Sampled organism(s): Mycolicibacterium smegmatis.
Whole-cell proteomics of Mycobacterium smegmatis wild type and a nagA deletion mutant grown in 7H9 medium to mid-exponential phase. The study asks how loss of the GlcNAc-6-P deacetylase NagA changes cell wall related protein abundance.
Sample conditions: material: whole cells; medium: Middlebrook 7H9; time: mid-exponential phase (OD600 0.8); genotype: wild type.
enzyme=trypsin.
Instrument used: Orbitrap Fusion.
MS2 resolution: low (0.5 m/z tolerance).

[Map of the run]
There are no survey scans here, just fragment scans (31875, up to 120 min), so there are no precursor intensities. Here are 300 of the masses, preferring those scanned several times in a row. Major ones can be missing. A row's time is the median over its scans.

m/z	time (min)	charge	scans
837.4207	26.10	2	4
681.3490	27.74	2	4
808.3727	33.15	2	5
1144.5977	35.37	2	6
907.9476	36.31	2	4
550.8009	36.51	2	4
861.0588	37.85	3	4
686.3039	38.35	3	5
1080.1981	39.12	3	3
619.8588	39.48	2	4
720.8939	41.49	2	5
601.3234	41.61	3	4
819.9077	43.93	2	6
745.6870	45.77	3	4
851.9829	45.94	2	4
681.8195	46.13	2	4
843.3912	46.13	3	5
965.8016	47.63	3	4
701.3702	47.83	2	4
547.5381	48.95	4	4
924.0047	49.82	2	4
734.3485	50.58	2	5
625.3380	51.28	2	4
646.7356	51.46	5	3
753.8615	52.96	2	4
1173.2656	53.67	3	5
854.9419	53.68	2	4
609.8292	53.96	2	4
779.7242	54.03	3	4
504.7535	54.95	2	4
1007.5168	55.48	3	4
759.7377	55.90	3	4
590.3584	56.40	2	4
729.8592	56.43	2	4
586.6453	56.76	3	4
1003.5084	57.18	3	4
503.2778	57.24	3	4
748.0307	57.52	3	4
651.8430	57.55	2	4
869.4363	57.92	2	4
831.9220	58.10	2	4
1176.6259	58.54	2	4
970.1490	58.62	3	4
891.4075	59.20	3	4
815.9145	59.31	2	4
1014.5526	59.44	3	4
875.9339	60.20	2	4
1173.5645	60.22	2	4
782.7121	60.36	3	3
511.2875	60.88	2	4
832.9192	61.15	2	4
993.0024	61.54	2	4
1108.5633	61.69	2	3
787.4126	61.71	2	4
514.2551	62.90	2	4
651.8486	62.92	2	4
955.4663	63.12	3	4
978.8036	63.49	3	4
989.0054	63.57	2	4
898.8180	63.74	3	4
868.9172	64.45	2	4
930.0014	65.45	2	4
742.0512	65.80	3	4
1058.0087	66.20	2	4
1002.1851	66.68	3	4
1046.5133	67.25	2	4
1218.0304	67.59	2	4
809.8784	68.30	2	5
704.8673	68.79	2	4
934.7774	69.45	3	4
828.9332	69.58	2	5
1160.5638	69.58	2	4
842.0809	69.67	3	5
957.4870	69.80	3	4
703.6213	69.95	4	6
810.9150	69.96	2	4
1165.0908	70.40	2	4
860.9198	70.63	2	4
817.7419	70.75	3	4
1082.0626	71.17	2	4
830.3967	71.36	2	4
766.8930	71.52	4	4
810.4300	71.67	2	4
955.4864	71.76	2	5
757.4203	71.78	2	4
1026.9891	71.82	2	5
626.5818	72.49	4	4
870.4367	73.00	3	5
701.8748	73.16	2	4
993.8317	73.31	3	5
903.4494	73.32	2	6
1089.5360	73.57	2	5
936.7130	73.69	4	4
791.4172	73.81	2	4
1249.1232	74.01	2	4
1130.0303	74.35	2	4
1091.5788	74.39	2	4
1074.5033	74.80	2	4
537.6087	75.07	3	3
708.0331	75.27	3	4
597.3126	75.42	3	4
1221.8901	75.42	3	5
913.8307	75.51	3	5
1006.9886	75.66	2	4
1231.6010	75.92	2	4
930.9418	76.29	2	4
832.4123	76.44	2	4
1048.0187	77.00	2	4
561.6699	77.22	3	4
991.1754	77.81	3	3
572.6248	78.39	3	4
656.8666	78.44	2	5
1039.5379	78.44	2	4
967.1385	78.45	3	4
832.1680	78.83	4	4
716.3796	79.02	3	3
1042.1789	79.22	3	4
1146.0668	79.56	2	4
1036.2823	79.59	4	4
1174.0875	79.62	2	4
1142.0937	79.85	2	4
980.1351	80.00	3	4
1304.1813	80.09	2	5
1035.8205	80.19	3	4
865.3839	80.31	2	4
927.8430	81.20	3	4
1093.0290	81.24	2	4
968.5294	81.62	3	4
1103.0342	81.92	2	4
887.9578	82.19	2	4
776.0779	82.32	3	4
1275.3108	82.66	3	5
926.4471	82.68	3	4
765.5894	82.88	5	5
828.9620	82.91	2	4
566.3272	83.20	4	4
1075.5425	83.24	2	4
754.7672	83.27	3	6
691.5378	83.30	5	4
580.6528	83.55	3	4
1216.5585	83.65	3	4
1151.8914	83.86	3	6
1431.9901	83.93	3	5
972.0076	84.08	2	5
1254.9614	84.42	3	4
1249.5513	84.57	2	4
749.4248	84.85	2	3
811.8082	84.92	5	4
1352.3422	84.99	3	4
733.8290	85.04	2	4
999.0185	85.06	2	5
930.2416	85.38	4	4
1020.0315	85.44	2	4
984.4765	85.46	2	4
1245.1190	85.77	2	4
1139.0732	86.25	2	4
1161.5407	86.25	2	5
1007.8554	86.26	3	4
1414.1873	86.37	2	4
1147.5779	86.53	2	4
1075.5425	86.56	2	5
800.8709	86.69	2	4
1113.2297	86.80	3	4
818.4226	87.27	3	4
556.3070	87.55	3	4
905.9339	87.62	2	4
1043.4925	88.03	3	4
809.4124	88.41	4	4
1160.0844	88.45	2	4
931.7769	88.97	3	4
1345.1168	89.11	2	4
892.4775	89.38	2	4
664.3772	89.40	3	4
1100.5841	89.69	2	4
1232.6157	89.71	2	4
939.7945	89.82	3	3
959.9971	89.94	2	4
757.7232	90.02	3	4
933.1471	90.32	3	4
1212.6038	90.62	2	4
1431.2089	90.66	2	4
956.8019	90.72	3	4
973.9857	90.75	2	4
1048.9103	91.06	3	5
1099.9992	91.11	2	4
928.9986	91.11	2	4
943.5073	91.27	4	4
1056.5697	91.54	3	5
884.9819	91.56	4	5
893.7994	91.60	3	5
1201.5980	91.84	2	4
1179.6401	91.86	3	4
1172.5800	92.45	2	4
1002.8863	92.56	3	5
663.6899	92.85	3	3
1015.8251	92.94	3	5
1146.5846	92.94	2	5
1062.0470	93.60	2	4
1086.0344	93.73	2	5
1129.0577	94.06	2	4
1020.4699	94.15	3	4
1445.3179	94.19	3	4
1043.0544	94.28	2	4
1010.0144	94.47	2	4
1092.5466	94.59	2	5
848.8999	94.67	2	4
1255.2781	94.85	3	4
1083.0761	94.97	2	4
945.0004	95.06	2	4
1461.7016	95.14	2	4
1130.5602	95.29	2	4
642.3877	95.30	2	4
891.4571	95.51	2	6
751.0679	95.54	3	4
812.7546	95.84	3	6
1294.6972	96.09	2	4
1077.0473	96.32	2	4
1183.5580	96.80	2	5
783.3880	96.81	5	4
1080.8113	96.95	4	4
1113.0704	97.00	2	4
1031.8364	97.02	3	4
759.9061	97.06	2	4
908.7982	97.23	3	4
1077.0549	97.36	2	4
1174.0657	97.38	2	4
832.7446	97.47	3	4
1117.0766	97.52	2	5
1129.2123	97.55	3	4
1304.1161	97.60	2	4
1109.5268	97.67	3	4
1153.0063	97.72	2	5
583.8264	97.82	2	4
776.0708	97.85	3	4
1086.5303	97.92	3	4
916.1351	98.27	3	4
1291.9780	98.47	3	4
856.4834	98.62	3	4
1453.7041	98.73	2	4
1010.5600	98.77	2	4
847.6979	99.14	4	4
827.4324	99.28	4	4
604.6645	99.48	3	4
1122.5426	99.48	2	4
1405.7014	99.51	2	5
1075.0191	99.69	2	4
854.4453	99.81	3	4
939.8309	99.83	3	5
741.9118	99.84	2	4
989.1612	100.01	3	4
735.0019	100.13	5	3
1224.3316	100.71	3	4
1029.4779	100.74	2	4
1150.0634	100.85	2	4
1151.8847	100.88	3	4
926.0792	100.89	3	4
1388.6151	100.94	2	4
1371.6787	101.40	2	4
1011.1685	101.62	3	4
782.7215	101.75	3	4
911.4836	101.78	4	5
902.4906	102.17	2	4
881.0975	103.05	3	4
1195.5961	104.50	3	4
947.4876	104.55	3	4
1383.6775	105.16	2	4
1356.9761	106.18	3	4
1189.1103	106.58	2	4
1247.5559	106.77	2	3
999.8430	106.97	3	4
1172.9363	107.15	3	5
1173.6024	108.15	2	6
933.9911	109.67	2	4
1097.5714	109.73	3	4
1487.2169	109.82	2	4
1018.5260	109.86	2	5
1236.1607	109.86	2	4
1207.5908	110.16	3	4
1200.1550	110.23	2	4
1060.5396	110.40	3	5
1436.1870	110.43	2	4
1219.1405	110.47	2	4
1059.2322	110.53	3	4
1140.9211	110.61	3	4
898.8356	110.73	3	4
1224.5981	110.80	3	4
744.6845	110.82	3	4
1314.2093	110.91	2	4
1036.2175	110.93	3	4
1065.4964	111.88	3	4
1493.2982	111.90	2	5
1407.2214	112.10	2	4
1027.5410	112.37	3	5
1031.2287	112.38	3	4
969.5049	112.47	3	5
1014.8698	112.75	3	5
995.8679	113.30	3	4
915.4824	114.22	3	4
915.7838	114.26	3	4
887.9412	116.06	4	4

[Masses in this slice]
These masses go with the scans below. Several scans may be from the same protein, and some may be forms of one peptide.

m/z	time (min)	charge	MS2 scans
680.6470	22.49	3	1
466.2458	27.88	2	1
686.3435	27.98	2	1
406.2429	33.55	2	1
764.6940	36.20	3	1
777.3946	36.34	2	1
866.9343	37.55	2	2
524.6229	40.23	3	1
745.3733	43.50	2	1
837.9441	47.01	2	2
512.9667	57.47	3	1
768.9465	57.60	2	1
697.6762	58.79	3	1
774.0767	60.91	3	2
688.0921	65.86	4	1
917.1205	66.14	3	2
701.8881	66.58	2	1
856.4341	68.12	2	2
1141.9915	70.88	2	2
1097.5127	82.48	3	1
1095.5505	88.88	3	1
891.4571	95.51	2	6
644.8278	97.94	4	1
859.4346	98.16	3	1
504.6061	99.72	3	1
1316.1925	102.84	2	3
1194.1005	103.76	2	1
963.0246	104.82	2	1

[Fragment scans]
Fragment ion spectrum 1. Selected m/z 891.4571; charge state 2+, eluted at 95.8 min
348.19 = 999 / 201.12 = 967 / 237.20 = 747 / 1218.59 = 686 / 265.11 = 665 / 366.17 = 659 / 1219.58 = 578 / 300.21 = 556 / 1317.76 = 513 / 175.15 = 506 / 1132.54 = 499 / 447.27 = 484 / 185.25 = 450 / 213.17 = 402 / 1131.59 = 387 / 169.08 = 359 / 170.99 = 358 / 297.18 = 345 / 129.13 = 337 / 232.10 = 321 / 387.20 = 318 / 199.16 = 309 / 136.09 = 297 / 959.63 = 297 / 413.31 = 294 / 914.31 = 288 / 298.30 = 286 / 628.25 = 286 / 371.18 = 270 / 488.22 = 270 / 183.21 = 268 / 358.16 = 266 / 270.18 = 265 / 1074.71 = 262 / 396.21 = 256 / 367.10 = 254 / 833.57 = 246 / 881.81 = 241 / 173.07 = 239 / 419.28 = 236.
Fragment matches:
- 175.15: y1 +R
- 488.22: y4 +IAE
- 959.63: y8
- 1074.71: y9 +D
- 1131.59: y10 +G
- 1218.59: y11 +S
- 1317.76: y12 +V
- 265.11: b2 +TY
- 366.17: b3 +T
- 358.16: y3-17
- 348.19: b3-18
- 447.27: b4-18
- 237.20: a2
- 136.09: imm. Y
- 1219.58: y11 iso1
Sequences that fit:
1. TYTVVSGDTLWAIAER, 99%
Protein: LysM domain protein (MSMEI_3575, I7FMU4)

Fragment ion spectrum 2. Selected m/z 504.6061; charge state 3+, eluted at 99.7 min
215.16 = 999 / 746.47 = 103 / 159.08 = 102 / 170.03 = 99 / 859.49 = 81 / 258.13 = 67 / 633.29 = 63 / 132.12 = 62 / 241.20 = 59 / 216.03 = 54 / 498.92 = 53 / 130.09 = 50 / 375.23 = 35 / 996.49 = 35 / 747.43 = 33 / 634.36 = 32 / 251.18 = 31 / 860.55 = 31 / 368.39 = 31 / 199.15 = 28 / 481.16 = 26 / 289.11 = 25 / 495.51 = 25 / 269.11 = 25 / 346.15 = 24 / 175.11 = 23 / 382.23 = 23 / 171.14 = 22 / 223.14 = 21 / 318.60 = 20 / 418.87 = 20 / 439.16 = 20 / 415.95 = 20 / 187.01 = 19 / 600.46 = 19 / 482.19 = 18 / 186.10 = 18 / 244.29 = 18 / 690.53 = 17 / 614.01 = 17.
Fragment matches:
- 175.11: y1 +R
- 375.23: y3 +LS
- 633.29: y5 +EE
- 746.47: y6 +I
- 859.49: y7 +L
- 996.49: y8 +H
- 258.13: a2
- 159.08: imm. W
- 634.36: y5 iso1
- 747.43: y6 iso1
- 860.55: y7 iso1
Sequences that fit:
1. WVVMHLIEELSR, 99%
Protein: DinB superfamily protein (MSMEI_1318, I7G3P2)

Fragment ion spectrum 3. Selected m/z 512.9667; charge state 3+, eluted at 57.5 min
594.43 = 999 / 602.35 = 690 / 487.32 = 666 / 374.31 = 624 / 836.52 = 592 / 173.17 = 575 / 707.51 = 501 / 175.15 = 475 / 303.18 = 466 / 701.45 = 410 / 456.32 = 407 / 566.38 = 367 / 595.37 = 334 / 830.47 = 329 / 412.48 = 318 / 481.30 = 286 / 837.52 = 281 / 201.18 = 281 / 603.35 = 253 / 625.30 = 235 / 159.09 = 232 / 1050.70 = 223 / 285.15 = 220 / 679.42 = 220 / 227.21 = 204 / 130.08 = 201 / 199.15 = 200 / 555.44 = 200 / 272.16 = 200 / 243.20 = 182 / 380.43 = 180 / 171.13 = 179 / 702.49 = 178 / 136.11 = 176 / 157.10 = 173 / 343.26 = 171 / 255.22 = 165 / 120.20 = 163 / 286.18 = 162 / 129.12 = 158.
Fragment matches:
- 175.15: y1 +R
- 303.18: y3 +GA
- 374.31: y4 +A
- 487.32: y5 +L
- 602.35: y6 +D
- 701.45: y7 +V
- 830.47: y8 +E
- 129.12: b2 +AG
- 285.15: b3 +R
- 481.30: b5 +PV
- 594.43: b6 +L
- 707.51: b7 +I
- 836.52: b8 +E
- 1050.70: b10 +VD
- 157.10: y1-18
- 566.38: a6
- 595.37: b6 iso1
- 603.35: y6 iso1
- 702.49: y7 iso1
- 837.52: b8 iso1
Sequences that fit:
1. AGRPVLIEVDLAGAR, 99%
Protein: Guanylate kinase (gmk, A0QWS9)

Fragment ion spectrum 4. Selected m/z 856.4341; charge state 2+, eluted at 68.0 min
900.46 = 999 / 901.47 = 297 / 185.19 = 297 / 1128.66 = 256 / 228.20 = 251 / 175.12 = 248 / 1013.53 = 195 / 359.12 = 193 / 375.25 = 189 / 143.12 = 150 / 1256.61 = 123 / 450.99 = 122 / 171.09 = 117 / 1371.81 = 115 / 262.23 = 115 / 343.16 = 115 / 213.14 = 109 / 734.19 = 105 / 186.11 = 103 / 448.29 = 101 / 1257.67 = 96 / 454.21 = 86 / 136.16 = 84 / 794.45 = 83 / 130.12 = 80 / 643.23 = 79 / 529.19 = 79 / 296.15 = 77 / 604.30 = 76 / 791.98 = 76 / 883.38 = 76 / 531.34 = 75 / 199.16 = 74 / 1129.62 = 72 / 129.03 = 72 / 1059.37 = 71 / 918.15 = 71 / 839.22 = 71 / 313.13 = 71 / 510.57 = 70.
Fragment matches:
- 175.12: y1 +R
- 262.23: y2 +S
- 375.25: y3 +I
- 604.30: y5 +ND
- 900.46: y8 +PAQ
- 450.99: y8(2+)
- 1013.53: y9 +L
- 1128.66: y10 +D
- 1256.61: y12 +GA
- 1371.81: y13 +D
- 171.09: b2 +GL
- 228.20: b3 +G
- 883.38: y8-17
- 794.45: b9-18
- 143.12: a2
- 313.13: a4
- 901.47: y8 iso1
- 1129.62: y10 iso1
- 1257.67: y12 iso1
Sequences that fit:
1. GLGLDGADLPAQNDISR, 99%
Protein: Alpha-methylacyl-CoA racemase (MSMEI_5050, I7GEX0)

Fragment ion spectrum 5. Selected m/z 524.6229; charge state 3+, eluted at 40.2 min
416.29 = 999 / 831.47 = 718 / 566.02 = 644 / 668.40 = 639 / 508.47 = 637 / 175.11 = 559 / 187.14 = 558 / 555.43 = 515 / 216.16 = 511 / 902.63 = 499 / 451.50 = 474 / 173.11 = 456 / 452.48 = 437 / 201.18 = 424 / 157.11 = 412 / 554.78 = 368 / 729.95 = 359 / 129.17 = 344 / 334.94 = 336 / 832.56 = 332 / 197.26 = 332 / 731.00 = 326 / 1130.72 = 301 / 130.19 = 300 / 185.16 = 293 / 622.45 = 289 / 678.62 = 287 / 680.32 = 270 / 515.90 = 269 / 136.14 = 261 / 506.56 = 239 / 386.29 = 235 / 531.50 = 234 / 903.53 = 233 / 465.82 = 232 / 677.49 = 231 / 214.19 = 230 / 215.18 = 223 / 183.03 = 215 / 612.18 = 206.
Fragment matches:
- 175.11: y1 +R
- 416.29: y3 +IK
- 531.50: y4 +D
- 668.40: y5 +H
- 831.47: y6 +Y
- 902.63: y7 +A
- 508.47: y8(2+) +L
- 1130.72: y9 +D
- 566.02: y9(2+)
- 622.45: y10(2+) +L
- 729.95: y12(2+) +SQ
- 201.18: b2 +IS
- 157.11: y1-18
- 677.49: y11-18(2+)
- 183.03: b2-18
- 173.11: a2
- 136.14: imm. Y
- 832.56: y6 iso1
- 903.53: y7 iso1
Sequences that fit:
1. ISQLDLAYHDIKR, 99%
Protein: Pup--protein ligase (pafA, A0QZ42)

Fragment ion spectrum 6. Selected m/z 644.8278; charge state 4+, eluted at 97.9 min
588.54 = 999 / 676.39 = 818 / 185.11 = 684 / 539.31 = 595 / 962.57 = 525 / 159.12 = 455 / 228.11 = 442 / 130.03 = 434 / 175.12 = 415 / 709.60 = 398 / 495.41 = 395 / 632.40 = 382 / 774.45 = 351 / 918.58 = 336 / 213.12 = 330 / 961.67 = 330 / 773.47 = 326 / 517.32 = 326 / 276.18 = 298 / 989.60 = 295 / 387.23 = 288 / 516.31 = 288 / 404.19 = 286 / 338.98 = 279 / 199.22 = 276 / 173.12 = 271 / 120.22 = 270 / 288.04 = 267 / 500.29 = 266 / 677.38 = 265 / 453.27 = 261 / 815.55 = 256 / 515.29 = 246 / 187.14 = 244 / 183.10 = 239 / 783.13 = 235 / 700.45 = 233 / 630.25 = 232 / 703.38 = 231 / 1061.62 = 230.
Fragment matches:
- 175.12: y1 +R
- 213.12: y3(2+) +LH
- 539.31: y5 +GG
- 676.39: y6 +H
- 338.98: y6(2+)
- 918.58: y8 +EI
- 989.60: y9 +A
- 495.41: y9(2+)
- 588.54: y10(2+) +W
- 709.60: y12(2+) +LE
- 276.18: b2 +FQ
- 404.19: b3 +Q
- 517.32: b4 +L
- 630.25: b5 +I
- 700.45: y12-18(2+)
- 387.23: b3-17
- 500.29: b4-17
- 159.12: imm. W
- 677.38: y6 iso1
Sequences that fit:
1. FQQLIDDGELLEWAEIHGGLHR, 99%
Protein: Guanylate kinase (gmk, A0QWS9)

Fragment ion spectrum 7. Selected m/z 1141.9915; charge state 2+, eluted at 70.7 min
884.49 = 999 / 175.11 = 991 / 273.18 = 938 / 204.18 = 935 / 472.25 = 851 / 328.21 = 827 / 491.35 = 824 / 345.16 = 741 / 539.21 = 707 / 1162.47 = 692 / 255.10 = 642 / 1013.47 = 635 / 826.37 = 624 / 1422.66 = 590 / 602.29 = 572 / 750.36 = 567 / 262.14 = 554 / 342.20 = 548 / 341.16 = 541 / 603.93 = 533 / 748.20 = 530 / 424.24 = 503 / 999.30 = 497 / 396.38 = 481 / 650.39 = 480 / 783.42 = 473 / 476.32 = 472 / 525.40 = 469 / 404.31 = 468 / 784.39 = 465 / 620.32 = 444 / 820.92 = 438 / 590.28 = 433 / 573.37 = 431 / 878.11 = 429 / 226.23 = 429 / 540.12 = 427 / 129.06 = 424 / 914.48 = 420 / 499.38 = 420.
Fragment matches:
- 204.18: y2 +GK
- 491.35: y5 +TAD
- 620.32: y6 +E
- 783.42: y7 +Y
- 884.49: y8 +T
- 1162.47: y10 +YD
- 1422.66: y12 +PY
- 826.37: y15(2+) +TGA
- 273.18: b3 +GTN
- 404.31: b4 +M
- 129.06: y1-18
- 255.10: b3-18
- 499.38: b5-18
Sequences that fit:
1. GTNMLDTGAPYYDTYETADGK, 99%
Protein: Alpha-methylacyl-CoA racemase (MSMEI_5050, I7GEX0)

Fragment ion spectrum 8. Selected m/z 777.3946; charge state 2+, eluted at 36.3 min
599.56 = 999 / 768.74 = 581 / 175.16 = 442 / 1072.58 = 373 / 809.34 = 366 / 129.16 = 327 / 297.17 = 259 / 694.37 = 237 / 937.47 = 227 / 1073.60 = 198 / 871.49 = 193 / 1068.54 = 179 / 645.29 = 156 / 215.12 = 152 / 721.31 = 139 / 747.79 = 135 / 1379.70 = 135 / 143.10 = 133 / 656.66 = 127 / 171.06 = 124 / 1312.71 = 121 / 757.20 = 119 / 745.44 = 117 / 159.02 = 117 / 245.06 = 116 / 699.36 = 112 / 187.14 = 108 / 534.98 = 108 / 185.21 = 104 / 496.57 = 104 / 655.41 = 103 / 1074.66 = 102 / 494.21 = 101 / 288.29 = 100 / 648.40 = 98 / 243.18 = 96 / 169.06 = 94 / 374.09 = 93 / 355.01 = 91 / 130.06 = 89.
Fragment matches:
- 175.16: y1 +R
- 645.29: y5
- 871.49: y7 +PE
- 599.56: y10(2+) +LGR
- 1312.71: y11 +D
- 171.06: b2 +GL
- 1379.70: b13
- 143.10: a2
- 655.41: a7
- 768.74: p-18(2+)
Sequences that fit:
1. GLADLGRPEGFHER, 90%
Protein: Aminoglycoside phosphotransferase (MSMEI_4703, I7G645)

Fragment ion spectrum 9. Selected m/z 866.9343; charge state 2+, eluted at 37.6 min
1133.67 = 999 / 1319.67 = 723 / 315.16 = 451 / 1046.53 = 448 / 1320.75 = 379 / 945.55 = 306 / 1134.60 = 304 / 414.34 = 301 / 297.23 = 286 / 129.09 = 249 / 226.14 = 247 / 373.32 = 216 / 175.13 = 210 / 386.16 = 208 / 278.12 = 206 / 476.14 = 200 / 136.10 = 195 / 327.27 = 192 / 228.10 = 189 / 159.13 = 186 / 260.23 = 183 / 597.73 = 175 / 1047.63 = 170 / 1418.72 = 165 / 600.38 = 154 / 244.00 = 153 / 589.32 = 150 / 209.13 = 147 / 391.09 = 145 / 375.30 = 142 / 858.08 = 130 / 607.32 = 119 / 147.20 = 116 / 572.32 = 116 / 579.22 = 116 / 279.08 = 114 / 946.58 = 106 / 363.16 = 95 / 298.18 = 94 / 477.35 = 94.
Fragment matches:
- 175.13: y1 +R
- 373.32: y3 +VV
- 945.55: y9
- 1046.53: y10 +T
- 1133.67: y11 +S
- 1319.67: y12 +W
- 1418.72: y13 +V
- 315.16: b3 +DKA
- 414.34: b4 +V
- 600.38: b5 +W
- 226.14: b2-18
- 297.23: b3-18
- 572.32: a5
- 858.08: p-18(2+)
- 159.13: imm. W
- 1047.63: y10 iso1
- 1134.60: y11 iso1
- 1320.75: y12 iso1
Sequences that fit:
1. DKAVWSTGTNGQDVVR, 99%
Protein: LysM domain protein (MSMEI_3575, I7FMU4)

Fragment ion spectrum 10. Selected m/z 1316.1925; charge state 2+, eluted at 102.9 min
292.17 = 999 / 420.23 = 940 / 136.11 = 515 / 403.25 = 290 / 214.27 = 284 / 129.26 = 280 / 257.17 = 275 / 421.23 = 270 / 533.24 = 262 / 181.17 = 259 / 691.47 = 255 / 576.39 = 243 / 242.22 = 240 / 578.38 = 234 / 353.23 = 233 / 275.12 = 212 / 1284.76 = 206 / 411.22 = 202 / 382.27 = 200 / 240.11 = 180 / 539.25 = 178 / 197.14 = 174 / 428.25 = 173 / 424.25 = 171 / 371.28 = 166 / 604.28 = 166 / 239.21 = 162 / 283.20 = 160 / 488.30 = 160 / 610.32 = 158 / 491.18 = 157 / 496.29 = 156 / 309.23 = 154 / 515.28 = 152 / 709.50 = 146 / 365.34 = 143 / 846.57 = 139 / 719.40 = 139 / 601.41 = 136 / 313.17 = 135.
Fragment matches:
- 292.17: b2 +YQ
- 420.23: b3 +Q
- 533.24: b4 +I
- 604.28: b5 +A
- 719.40: b6 +D
- 709.50: y7-18
- 1284.76: y12-18
- 275.12: b2-17
- 403.25: b3-17
- 515.28: b4-18
- 576.39: a5
- 691.47: a6 or y13-18(2+)
- 421.23: b3 iso1
Sequences that fit:
1. YQQIADASGIANPDLIHPGQVLTIP, 60%
Protein: LysM domain protein (MSMEI_3575, I7FMU4), if the peptide is right

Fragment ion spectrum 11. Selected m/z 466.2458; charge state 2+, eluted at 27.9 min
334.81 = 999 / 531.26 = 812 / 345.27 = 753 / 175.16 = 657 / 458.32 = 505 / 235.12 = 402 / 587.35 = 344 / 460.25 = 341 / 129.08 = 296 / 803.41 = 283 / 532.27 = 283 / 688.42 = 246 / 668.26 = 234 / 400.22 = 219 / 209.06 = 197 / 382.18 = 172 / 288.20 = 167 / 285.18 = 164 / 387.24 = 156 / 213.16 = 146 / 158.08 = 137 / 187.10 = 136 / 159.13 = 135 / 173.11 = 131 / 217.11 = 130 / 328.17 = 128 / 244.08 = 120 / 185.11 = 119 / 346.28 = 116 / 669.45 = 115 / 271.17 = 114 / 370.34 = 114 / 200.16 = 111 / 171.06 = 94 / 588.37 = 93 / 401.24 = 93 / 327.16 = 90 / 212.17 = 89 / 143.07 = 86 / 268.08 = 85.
Fragment matches:
- 175.16: y1 +R
- 288.20: y2 +L
- 387.24: y3 +V
- 458.32: y4 +A
- 587.35: y5 +E
- 688.42: y6 +T
- 803.41: y7 +D
- 129.08: b2 +GA
- 244.08: b3 +D
- 158.08: y1-17
- 271.17: y2-17
- 327.16: b4-18
- 588.37: y5 iso1
Sequences that fit:
1. GADTEAVLR, 99%
Protein: Alpha-methylacyl-CoA racemase (MSMEI_5050, I7GEX0)

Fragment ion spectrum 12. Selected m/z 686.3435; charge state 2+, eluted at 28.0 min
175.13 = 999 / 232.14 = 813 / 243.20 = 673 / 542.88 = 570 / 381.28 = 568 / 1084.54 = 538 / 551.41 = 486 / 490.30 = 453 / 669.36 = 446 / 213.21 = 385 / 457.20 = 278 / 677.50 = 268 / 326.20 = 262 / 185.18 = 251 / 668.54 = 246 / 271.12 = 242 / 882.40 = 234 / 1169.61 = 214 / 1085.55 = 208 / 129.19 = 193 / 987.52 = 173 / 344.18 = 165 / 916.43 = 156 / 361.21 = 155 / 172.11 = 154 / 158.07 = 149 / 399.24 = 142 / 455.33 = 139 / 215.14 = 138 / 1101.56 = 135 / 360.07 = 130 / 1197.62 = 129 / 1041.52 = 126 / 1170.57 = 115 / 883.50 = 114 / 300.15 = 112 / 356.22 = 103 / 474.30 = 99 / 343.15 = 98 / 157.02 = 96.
Fragment matches:
- 175.13: y1 +R
- 490.30: y4 +AML
- 1101.56: y10
- 551.41: y10(2+)
- 172.11: b3 +GGG
- 271.12: b4 +V
- 882.40: b10
- 1084.54: b12 +AM
- 542.88: b12(2+)
- 1197.62: b13 +L
- 158.07: y1-17
- 916.43: y8-17
- 987.52: y9-17
- 243.20: a4
- 1169.61: a13
- 677.50: p-18(2+)
- 883.50: b10 iso1
- 1085.55: b12 iso1
Sequences that fit:
1. GGGVPAGDRDAMLR, 90%
Protein: Alpha-methylacyl-CoA racemase (MSMEI_5050, I7GEX0)

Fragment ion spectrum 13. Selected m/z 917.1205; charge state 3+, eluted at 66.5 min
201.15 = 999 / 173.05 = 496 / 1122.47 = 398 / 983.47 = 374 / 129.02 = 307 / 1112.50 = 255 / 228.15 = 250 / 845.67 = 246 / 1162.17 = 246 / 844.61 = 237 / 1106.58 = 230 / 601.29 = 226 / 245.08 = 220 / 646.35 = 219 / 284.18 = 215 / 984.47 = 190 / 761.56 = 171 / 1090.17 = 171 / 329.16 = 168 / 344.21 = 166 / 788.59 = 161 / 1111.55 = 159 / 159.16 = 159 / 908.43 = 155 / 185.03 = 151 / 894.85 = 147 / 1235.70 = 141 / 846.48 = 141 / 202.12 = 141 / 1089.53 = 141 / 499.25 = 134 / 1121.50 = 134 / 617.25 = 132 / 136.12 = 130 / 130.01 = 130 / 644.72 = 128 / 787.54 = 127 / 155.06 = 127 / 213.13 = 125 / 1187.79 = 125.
Fragment matches:
- 601.29: y5
- 787.54: y6 +W
- 983.47: y8 +PV
- 1111.55: y9 +K
- 788.59: y13(2+)
- 894.85: y15(2+) +VL
- 201.15: b2 +AE
- 129.02: y1-18
- 173.05: a2
- 136.12: imm. Y
- 159.16: imm. W
- 984.47: y8 iso1
Sequences that fit:
1. AEVQTDGNFVLYTAEKPVWHTDTK, 90%
Protein: LysM domain protein (MSMEI_3575, I7FMU4)

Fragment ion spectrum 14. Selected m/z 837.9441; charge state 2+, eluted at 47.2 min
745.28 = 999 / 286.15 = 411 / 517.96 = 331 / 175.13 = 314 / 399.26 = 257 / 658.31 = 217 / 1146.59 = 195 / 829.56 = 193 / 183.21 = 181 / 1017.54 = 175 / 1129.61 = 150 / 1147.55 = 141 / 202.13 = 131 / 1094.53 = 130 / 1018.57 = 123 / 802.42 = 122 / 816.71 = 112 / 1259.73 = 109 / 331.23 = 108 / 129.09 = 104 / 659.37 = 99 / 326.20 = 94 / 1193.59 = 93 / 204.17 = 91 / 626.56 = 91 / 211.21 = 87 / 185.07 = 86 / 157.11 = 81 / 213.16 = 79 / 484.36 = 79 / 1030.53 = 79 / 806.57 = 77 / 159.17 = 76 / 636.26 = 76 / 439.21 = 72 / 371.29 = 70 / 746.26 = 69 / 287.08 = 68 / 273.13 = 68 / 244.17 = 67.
Fragment matches:
- 175.13: y1 +R
- 658.31: y6
- 517.96: y9(2+) +GYR
- 745.28: y13(2+)
- 802.42: y14(2+) +D
- 286.15: b3 +ADV
- 399.26: b4 +L
- 1017.54: b9
- 157.11: y1-18
- 1146.59: y10-17
- 1259.73: y11-17
- 159.17: a2
- 371.29: a4
- 484.36: a5
- 659.37: y6 iso1
- 1018.57: b9 iso1
- 1147.55: y10-17 iso1
Sequences that fit:
1. ADVLIEGYRPGVTER, 99%
Protein: Alpha-methylacyl-CoA racemase (MSMEI_5050, I7GEX0)

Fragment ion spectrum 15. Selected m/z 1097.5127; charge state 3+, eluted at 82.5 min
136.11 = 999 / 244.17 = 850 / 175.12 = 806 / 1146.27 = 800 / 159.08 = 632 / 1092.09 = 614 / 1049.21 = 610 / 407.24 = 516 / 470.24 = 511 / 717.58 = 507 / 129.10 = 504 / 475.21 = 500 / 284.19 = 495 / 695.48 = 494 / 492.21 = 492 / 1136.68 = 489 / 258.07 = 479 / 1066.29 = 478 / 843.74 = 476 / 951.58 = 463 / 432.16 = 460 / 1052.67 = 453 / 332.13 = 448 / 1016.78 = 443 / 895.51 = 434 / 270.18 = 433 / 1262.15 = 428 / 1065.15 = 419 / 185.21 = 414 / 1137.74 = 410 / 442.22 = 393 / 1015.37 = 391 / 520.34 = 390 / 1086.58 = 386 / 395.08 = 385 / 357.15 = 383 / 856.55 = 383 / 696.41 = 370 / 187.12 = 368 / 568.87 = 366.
Fragment matches:
- 244.17: y2 +PK
- 695.48: y6
- 895.51: y8 +AE
- 1136.68: y10 +LQ
- 568.87: y10(2+)
- 1146.27: y21(2+)
- 407.24: b4
- 520.34: b5 +I
- 136.11: imm. Y
- 159.08: imm. W
- 1137.74: y10 iso1
Sequences that fit:
1. YSVGIYSTEPADWVADNSAQLQAEHDAQPK, 60%
Protein: Acetyl-CoA acetyltransferase (MSMEI_5369, I7FKH8), if the peptide is right

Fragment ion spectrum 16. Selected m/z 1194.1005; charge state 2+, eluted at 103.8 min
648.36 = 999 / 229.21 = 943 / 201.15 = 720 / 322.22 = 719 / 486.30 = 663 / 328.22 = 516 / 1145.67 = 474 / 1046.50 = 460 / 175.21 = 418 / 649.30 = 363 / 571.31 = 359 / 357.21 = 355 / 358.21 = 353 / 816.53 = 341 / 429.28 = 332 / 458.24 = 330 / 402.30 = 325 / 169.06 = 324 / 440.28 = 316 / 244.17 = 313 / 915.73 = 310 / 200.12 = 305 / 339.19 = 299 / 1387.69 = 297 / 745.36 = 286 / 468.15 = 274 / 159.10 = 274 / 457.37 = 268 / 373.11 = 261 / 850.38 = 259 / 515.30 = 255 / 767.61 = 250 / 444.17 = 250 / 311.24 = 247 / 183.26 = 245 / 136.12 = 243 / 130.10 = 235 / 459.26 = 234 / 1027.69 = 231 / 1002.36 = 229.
Fragment matches:
- 175.21: y1 +R
- 402.30: y3 +VQ
- 515.30: y4 +I
- 816.53: y7 +ATE
- 915.73: y8 +V
- 1145.67: y10 +DD
- 1387.69: y12 +EI
- 357.21: b4
- 486.30: b5 +E
- 339.19: b4-18
- 468.15: b5-18
- 745.36: y6 or y13(2+)
Sequences that fit:
1. LGADEIVNSTEIDDVATEIVQR, 90%
Protein: Alcohol dehydrogenase (MSMEG_2048, A0QU20)

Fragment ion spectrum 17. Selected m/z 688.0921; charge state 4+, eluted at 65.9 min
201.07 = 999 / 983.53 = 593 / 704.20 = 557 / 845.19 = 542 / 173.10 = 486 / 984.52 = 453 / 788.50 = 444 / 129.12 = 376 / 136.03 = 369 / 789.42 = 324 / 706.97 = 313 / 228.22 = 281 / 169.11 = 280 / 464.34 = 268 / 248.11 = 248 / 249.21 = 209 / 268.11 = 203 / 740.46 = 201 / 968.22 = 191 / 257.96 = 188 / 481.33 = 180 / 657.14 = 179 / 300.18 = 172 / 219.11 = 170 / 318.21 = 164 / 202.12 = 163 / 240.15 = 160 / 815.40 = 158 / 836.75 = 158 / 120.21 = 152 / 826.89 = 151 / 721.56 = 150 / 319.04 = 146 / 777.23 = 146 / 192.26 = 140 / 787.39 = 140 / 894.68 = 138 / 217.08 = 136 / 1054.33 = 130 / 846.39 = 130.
The same neutral mass as scan 13, in a different charge state. Recurring here: scan 13's b2, y6, y8, y13(2+) and y15(2+).
Fragment matches:
- 248.11: y2 +TK
- 464.34: y4 +TD
- 787.39: y6 +WH
- 983.53: y8 +PV
- 706.97: y12(2+)
- 788.50: y13(2+) +Y
- 845.19: y14(2+) +L
- 894.68: y15(2+) +V
- 968.22: y16(2+) +F
- 201.07: b2 +AE
- 300.18: b3 +V
- 815.40: b8
- 129.12: y1-18
- 173.10: a2
- 120.21: imm. F
- 136.03: imm. Y
- 984.52: y8 iso1
Sequences that fit:
1. AEVQTDGNFVLYTAEKPVWHTDTK, 90%
Protein: LysM domain protein (MSMEI_3575, I7FMU4)

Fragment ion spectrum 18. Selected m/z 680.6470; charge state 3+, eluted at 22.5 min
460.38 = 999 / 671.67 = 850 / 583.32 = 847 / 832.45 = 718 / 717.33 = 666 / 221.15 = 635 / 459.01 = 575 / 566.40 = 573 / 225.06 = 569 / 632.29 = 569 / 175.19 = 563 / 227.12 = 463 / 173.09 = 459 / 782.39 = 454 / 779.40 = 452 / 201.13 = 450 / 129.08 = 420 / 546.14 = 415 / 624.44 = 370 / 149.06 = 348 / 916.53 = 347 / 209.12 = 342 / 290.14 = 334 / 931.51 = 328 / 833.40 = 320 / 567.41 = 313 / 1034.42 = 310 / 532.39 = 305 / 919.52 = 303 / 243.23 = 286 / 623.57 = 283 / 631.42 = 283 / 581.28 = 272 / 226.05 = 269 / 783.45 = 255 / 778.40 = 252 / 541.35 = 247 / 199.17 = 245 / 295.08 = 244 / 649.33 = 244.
Fragment matches:
- 175.19: y1 +R
- 290.14: y2 +D
- 532.39: y4 +LE
- 717.33: y6 +GQ
- 832.45: y7 +D
- 931.51: y8 +V
- 581.28: y10(2+) +ET
- 201.13: b2 +AE
- 541.35: b15(3+)
- 173.09: a2
- 833.40: y7 iso1
Sequences that fit:
1. AENKPDHSETVDGQLEDR, 99%
Protein: Acetyl-CoA acetyltransferase (MSMEI_5369, I7FKH8)

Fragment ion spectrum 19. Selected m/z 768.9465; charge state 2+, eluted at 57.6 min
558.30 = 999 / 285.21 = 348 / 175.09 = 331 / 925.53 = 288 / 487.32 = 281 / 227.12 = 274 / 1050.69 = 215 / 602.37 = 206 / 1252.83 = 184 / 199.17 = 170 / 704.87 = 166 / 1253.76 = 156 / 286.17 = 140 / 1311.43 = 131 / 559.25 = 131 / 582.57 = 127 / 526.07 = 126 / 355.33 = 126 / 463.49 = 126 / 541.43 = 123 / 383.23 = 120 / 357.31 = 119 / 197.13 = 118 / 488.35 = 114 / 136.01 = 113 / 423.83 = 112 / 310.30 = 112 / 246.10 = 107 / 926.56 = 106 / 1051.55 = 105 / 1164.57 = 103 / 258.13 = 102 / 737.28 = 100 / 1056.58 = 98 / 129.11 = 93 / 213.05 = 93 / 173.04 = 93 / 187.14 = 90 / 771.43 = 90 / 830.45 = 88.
Same neutral mass as scan 3, at another charge and at about the same time. The peaks in common include scan 3's b2, b3, b10, y1, y5, y6 and y8.
Fragment matches:
- 175.09: y1 +R
- 246.10: y2 +A
- 487.32: y5 +LAG
- 602.37: y6 +D
- 830.45: y8 +EV
- 1056.58: y10 +LI
- 1252.83: y12 +PV
- 704.87: y13(2+) +R
- 129.11: b2 +AG
- 285.21: b3 +R
- 1050.69: b10
- 526.07: b10(2+)
- 582.57: b11(2+) +L
- 357.31: y4-17
- 925.53: y9-18
- 463.49: y9-18(2+) or b5-18
- 488.35: y5 iso1
- 1051.55: b10 iso1
- 1253.76: y12 iso1
Sequences that fit:
1. AGRPVLIEVDLAGAR, 99%
Protein: Guanylate kinase (gmk, A0QWS9)

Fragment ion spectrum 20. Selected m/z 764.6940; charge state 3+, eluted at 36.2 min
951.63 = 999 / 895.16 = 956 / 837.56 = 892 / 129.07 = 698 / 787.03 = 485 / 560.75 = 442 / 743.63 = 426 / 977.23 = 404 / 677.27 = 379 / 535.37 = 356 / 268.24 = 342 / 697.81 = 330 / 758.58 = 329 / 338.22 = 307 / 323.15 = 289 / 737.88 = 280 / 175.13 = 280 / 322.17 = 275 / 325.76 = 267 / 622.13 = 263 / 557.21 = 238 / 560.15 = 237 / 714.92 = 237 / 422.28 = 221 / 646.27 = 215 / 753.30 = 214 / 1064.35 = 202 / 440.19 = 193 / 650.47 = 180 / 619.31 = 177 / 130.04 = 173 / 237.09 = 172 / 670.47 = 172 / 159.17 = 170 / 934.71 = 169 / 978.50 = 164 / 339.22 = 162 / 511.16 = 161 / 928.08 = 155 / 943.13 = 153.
Fragment matches:
- 175.13: y1 +R
- 322.17: y2 +F
- 535.37: y4 +GR
- 268.24: y4(2+)
- 650.47: y5 +D
- 325.76: y5(2+)
- 646.27: y11(2+)
- 714.92: y12(2+) +H
- 758.58: y13(2+) +S
- 787.03: y14(2+) +G
- 837.56: y15(2+) +T
- 895.16: y16(2+) +D
- 951.63: y17(2+) +L
- 619.31: b5
- 977.23: b18-18(2+)
Sequences that fit:
1. M(+15.99)DKLDTGSHGDLQLDDGRFR, 99%
Protein: Cupin 2, conserved barrel (MSMEG_2571, A0QVH0)

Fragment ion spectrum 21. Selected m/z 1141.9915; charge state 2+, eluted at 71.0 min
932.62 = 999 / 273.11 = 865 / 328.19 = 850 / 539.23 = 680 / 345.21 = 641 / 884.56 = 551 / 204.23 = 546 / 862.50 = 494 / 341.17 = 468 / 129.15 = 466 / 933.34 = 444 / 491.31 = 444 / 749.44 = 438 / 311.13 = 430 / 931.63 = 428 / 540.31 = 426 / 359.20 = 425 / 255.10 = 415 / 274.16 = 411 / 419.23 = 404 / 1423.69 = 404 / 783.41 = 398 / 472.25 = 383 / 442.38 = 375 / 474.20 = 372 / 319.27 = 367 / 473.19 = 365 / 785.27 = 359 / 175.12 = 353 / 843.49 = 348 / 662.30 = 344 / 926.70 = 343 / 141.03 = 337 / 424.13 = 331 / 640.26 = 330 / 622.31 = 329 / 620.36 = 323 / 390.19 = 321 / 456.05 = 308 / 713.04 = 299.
Same precursor as scan 7 and at about the same time. Recurring here: scan 7's b3, y2, y5, y6, y7 and y8.
Fragment matches:
- 204.23: y2 +GK
- 319.27: y3 +D
- 390.19: y4 +A
- 491.31: y5 +T
- 620.36: y6 +E
- 783.41: y7 +Y
- 884.56: y8 +T
- 273.11: b3 +GTN
- 129.15: y1-18
- 141.03: b2-18
- 255.10: b3-18
- 843.49: b9-18
Sequences that fit:
1. GTNMLDTGAPYYDTYETADGK, 90%
Protein: Alpha-methylacyl-CoA racemase (MSMEI_5050, I7GEX0)

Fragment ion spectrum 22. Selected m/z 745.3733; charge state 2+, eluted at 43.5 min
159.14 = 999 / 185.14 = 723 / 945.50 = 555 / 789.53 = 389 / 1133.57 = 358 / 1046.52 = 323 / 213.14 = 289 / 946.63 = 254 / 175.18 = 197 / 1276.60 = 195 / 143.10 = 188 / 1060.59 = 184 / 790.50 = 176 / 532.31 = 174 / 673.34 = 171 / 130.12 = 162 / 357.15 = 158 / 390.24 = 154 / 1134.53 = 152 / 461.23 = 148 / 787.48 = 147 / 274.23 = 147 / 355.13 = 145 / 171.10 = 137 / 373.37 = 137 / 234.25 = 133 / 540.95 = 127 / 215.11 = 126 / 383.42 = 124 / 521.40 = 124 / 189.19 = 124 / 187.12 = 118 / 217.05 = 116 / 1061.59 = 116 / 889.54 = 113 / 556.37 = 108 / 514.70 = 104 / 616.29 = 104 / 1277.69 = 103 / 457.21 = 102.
Against scan 9, the neutral mass is about 243.12 Da lighter. The peaks in common include that scan's y1, y3, y9, y10 and y11. Shifted by that mass: that scan's b4 to 171.10 (b2 here), b5 to 357.15 (b3 here).
Fragment matches:
- 175.18: y1 +R
- 274.23: y2 +V
- 373.37: y3 +V
- 616.29: y5 +QD
- 673.34: y6 +G
- 787.48: y7 +N
- 945.50: y9 +GT
- 1046.52: y10 +T
- 1133.57: y11 +S
- 171.10: b2 +AV
- 357.15: b3 +W
- 143.10: a2
- 159.14: imm. W
- 946.63: y9 iso1
- 1134.53: y11 iso1
Sequences that fit:
1. AVWSTGTNGQDVVR, 99%
Protein: LysM domain protein (MSMEI_3575, I7FMU4)

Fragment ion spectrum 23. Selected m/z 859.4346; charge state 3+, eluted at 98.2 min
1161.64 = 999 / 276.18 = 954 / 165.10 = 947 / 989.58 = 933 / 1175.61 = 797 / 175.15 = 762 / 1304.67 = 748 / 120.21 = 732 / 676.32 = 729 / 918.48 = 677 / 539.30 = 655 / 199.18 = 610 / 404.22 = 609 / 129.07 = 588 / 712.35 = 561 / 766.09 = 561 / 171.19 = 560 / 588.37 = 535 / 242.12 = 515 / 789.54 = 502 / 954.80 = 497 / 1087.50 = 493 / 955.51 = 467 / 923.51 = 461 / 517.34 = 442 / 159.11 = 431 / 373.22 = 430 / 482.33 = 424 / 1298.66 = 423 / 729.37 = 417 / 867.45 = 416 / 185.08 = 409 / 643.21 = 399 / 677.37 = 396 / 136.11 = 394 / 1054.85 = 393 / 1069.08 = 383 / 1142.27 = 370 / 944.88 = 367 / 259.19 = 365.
Same neutral mass as scan 6, at another charge and at about the same time. Shared peaks include that scan's b3, b4, y1, y5, y6, y8, y9 and y10(2+).
Fragment matches:
- 175.15: y1 +R
- 482.33: y4 +GLH
- 539.30: y5 +G
- 676.32: y6 +H
- 789.54: y7 +I
- 918.48: y8 +E
- 989.58: y9 +A
- 1175.61: y10 +W
- 588.37: y10(2+)
- 1304.67: y11 +E
- 766.09: y13(2+) +LL
- 1087.50: y19(2+)
- 276.18: b2 +FQ
- 404.22: b3 +Q
- 517.34: b4 +L
- 120.21: imm. F
- 159.11: imm. W
- 677.37: y6 iso1
Sequences that fit:
1. FQQLIDDGELLEWAEIHGGLHR, 99%
Protein: Guanylate kinase (gmk, A0QWS9)

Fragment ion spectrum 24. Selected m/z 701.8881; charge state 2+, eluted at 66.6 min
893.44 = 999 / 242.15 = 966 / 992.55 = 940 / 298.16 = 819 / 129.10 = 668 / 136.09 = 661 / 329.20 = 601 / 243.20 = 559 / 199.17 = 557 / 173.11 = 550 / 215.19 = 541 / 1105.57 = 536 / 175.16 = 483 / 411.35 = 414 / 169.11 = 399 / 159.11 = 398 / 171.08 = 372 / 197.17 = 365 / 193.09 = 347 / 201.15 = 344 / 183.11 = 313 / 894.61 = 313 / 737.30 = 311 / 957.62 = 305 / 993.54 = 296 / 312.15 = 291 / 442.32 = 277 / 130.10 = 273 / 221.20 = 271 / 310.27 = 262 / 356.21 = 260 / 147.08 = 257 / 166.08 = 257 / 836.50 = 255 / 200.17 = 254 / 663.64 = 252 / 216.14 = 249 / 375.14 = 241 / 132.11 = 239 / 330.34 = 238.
Fragment matches:
- 175.16: y1 +R
- 737.30: y6
- 836.50: y7 +V
- 893.44: y8 +G
- 992.55: y9 +V
- 1105.57: y10 +I
- 199.17: b2 +TP
- 298.16: b3 +V
- 411.35: b4 +I
- 171.08: a2
- 894.61: y8 iso1
- 993.54: y9 iso1
Sequences that fit:
1. TPVIVGVGQFTER, 99%
Protein: Acetyl-CoA acetyltransferase (MSMEI_5369, I7FKH8)

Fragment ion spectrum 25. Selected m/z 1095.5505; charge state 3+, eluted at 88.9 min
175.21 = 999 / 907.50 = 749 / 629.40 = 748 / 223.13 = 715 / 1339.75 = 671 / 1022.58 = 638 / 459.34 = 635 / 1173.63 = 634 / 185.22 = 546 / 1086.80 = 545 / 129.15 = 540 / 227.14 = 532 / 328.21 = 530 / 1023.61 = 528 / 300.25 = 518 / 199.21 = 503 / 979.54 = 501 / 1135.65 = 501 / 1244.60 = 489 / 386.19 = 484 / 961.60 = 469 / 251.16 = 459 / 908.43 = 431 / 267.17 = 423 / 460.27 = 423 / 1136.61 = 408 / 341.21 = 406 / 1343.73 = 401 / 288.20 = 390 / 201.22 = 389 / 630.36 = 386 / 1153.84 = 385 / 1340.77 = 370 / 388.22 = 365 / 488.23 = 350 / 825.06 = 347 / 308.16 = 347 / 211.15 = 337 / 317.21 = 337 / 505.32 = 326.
Fragment matches:
- 175.21: y1 +R
- 288.20: y2 +L
- 488.23: y4 +AE
- 961.60: y9
- 1173.63: y11 +PD
- 1244.60: y12 +A
- 1343.73: y13 +V
- 1153.84: y22(2+)
- 267.17: b2 +HE
- 979.54: b8
- 386.19: b3-18
Sequences that fit:
1. HEHDYVVVPLVNATMHVVAPDGTDTVAELR, 90%
Protein: Cupin 2, conserved barrel (MSMEG_2571, A0QVH0)

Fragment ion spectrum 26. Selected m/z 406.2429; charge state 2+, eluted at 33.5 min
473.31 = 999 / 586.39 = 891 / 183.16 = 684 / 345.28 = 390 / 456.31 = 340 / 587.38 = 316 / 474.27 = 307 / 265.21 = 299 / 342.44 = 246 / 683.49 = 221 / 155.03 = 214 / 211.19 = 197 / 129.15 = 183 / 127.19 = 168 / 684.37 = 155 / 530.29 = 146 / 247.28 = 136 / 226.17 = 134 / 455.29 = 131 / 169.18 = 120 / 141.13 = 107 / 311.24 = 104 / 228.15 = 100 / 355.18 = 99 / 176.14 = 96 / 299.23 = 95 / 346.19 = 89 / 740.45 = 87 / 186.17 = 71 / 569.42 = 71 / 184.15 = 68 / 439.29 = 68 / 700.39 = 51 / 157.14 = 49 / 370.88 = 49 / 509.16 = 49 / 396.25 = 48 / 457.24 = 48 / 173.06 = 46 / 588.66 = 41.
Fragment matches:
- 345.28: y3 +GLR
- 473.31: y4 +Q
- 586.39: y5 +L
- 683.49: y6 +P
- 342.44: y6(2+)
- 740.45: y7 +G
- 370.88: y7(2+)
- 129.15: b2 +AG
- 226.17: b3 +P
- 157.14: y1-18
- 455.29: y4-18
- 456.31: y4-17
- 569.42: y5-17
- 311.24: a4
- 439.29: a5
- 457.24: y4-17 iso1
- 474.27: y4 iso1
- 587.38: y5 iso1
Sequences that fit:
1. AGPLQGLR, 99%
Protein: Alpha-methylacyl-CoA racemase (MSMEI_5050, I7GEX0)

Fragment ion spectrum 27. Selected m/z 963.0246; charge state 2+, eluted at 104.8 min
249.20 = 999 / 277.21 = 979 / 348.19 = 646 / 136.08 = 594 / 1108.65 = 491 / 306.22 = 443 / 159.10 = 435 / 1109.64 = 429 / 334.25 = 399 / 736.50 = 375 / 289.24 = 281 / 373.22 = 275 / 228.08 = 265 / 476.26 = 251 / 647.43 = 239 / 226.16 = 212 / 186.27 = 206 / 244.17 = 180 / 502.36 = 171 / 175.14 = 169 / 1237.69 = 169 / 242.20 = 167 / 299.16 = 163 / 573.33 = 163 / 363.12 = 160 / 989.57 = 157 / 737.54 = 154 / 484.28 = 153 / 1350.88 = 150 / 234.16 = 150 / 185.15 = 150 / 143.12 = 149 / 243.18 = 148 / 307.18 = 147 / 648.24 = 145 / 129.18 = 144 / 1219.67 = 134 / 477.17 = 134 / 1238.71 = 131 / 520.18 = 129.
Fragment matches:
- 373.22: y3 +LLK
- 502.36: y4 +E
- 573.33: y5 +A
- 736.50: y6 +Y
- 1108.65: y9 +PQF
- 1237.69: y10 +E
- 1350.88: y11 +I
- 277.21: b2 +YI
- 348.19: b3 +A
- 129.18: y1-18
- 242.20: y2-18
- 484.28: y4-18
- 1219.67: y10-18
- 249.20: a2
- 476.26: a5
- 737.54: y6 iso1
- 1109.64: y9 iso1
- 1238.71: y10 iso1
Sequences that fit:
1. YIAVGAIEPQFYAELLK, 99%
Protein: Alpha-methylacyl-CoA racemase (MSMEI_5050, I7GEX0)

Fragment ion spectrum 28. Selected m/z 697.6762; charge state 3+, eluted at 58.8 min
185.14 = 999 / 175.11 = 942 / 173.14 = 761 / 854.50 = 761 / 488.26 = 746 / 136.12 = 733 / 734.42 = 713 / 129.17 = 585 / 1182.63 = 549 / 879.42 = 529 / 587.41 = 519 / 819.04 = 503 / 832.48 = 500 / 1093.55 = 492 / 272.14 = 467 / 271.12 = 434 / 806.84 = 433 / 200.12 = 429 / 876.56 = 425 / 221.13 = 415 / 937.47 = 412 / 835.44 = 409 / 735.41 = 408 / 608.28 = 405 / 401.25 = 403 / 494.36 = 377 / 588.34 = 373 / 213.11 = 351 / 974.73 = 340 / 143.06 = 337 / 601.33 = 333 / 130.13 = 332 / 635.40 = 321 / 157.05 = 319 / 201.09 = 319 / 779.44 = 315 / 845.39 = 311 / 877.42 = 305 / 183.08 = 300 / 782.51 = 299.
Fragment matches:
- 175.11: y1 +R
- 401.25: y3 +PE
- 488.26: y4 +S
- 587.41: y5 +V
- 734.42: y6 +F
- 835.44: y7 +T
- 635.40: y11(2+)
- 806.84: y14(2+) +EVD
- 608.28: b6
- 879.42: b9 +VDG
- 1093.55: b11 +VD
- 136.12: imm. Y
- 735.41: y6 iso1
Sequences that fit:
1. APRPGEVDGVDYTFVSPER, 99%
Protein: Guanylate kinase (gmk, A0QWS9)

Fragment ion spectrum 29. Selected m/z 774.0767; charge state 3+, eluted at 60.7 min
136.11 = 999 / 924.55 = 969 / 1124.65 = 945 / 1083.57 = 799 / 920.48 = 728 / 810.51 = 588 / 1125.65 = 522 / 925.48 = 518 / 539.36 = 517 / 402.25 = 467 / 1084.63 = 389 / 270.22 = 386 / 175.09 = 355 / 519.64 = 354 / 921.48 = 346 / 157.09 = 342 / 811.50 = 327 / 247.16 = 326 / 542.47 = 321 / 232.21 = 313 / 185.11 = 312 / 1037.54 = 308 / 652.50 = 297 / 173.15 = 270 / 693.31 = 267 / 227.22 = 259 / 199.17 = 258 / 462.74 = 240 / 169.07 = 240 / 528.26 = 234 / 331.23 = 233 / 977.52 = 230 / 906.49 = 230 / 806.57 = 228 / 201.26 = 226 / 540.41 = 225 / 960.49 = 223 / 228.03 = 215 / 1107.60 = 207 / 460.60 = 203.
Fragment matches:
- 175.09: y1 +R
- 232.21: y2 +G
- 331.23: y3 +V
- 402.25: y4 +A
- 539.36: y5 +H
- 270.22: y5(2+)
- 652.50: y6 +L
- 810.51: y8 +GT
- 924.55: y9 +N
- 462.74: y9(2+)
- 1037.54: y10 +L
- 1124.65: y11 +S
- 185.11: b2 +AL
- 693.31: b7
- 806.57: b8 +I
- 920.48: b9 +N
- 1083.57: b10 +Y
- 542.47: b10(2+)
- 906.49: y9-18
- 1107.60: y11-17
- 157.09: y1-18 or a2
- 136.11: imm. Y
- 540.41: y5 iso1
- 811.50: y8 iso1
- 921.48: b9 iso1
- 925.48: y9 iso1
- 1084.63: b10 iso1
- 1125.65: y11 iso1
Sequences that fit:
1. ALQAGHDINYISLNGTLHAVGR, 99%
Protein: Alpha-methylacyl-CoA racemase (MSMEI_5050, I7GEX0)

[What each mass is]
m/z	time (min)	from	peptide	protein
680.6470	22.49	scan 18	AENKPDHSETVDGQLEDR	Acetyl-CoA acetyltransferase (I7FKH8)
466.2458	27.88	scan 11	GADTEAVLR	Alpha-methylacyl-CoA racemase (I7GEX0)
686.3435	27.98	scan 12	GGGVPAGDRDAMLR	Alpha-methylacyl-CoA racemase (I7GEX0)
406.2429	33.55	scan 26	AGPLQGLR	Alpha-methylacyl-CoA racemase (I7GEX0)
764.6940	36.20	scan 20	M(+15.99)DKLDTGSHGDLQLDDGRFR	Cupin 2, conserved barrel (A0QVH0)
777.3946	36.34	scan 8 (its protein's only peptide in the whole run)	GLADLGRPEGFHER	Aminoglycoside phosphotransferase (I7G645) (rests on one peptide)
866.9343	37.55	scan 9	DKAVWSTGTNGQDVVR	LysM domain protein (I7FMU4)
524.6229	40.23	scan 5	ISQLDLAYHDIKR	pafA
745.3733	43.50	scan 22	AVWSTGTNGQDVVR	LysM domain protein (I7FMU4)
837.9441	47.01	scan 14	ADVLIEGYRPGVTER	Alpha-methylacyl-CoA racemase (I7GEX0)
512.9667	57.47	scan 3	AGRPVLIEVDLAGAR	gmk
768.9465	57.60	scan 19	AGRPVLIEVDLAGAR	gmk
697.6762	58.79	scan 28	APRPGEVDGVDYTFVSPER	gmk
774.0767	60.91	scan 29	ALQAGHDINYISLNGTLHAVGR	Alpha-methylacyl-CoA racemase (I7GEX0)
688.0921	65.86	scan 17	AEVQTDGNFVLYTAEKPVWHTDTK	LysM domain protein (I7FMU4)
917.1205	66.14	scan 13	AEVQTDGNFVLYTAEKPVWHTDTK	LysM domain protein (I7FMU4)
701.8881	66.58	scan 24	TPVIVGVGQFTER	Acetyl-CoA acetyltransferase (I7FKH8)
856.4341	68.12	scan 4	GLGLDGADLPAQNDISR	Alpha-methylacyl-CoA racemase (I7GEX0)
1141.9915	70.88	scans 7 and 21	GTNMLDTGAPYYDTYETADGK	Alpha-methylacyl-CoA racemase (I7GEX0)
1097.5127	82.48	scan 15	YSVGIYSTEPADWVADNSAQLQAEHDAQPK (uncertain)	Acetyl-CoA acetyltransferase (I7FKH8), if the peptide is right
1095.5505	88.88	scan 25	HEHDYVVVPLVNATMHVVAPDGTDTVAELR	Cupin 2, conserved barrel (A0QVH0)
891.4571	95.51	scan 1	TYTVVSGDTLWAIAER	LysM domain protein (I7FMU4)
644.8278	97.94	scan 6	FQQLIDDGELLEWAEIHGGLHR	gmk
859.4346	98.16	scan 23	FQQLIDDGELLEWAEIHGGLHR	gmk
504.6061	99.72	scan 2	WVVMHLIEELSR	DinB superfamily protein (I7G3P2)
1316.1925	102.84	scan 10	YQQIADASGIANPDLIHPGQVLTIP (uncertain)	LysM domain protein (I7FMU4), if the peptide is right
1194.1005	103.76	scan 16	LGADEIVNSTEIDDVATEIVQR	Alcohol dehydrogenase (A0QU20)
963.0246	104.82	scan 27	YIAVGAIEPQFYAELLK	Alpha-methylacyl-CoA racemase (I7GEX0)

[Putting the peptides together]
- Scans 1, 9, 13, 17 and 22: 4 peptides of LysM domain protein (MSMEI_3575, I7FMU4). These scans cover residues 40-79 and 161-176 of its 208 residues. Scan 10 may belong here too.
- Scans 3, 6, 19, 23 and 28: 3 peptides of Guanylate kinase (gmk, A0QWS9). These scans cover residues 55-95 and 109-123 of its 200 residues.
- Scans 4, 7, 11, 12, 14, 21, 26, 27 and 29: 8 peptides of Alpha-methylacyl-CoA racemase (MSMEI_5050, I7GEX0). These scans cover residues 2-9, 42-55, 80-94, 124-145, 216-270 and 352-360 of its 363 residues.
- Scans 18 and 24: 2 peptides of Acetyl-CoA acetyltransferase (MSMEI_5369, I7FKH8). These scans cover residues 6-18 and 141-158 of its 507 residues. Scan 15 may belong here too.
- Scans 20 and 25: 2 peptides of Cupin 2, conserved barrel (MSMEG_2571, A0QVH0). These scans cover residues 1-20 and 37-66 of its 98 residues.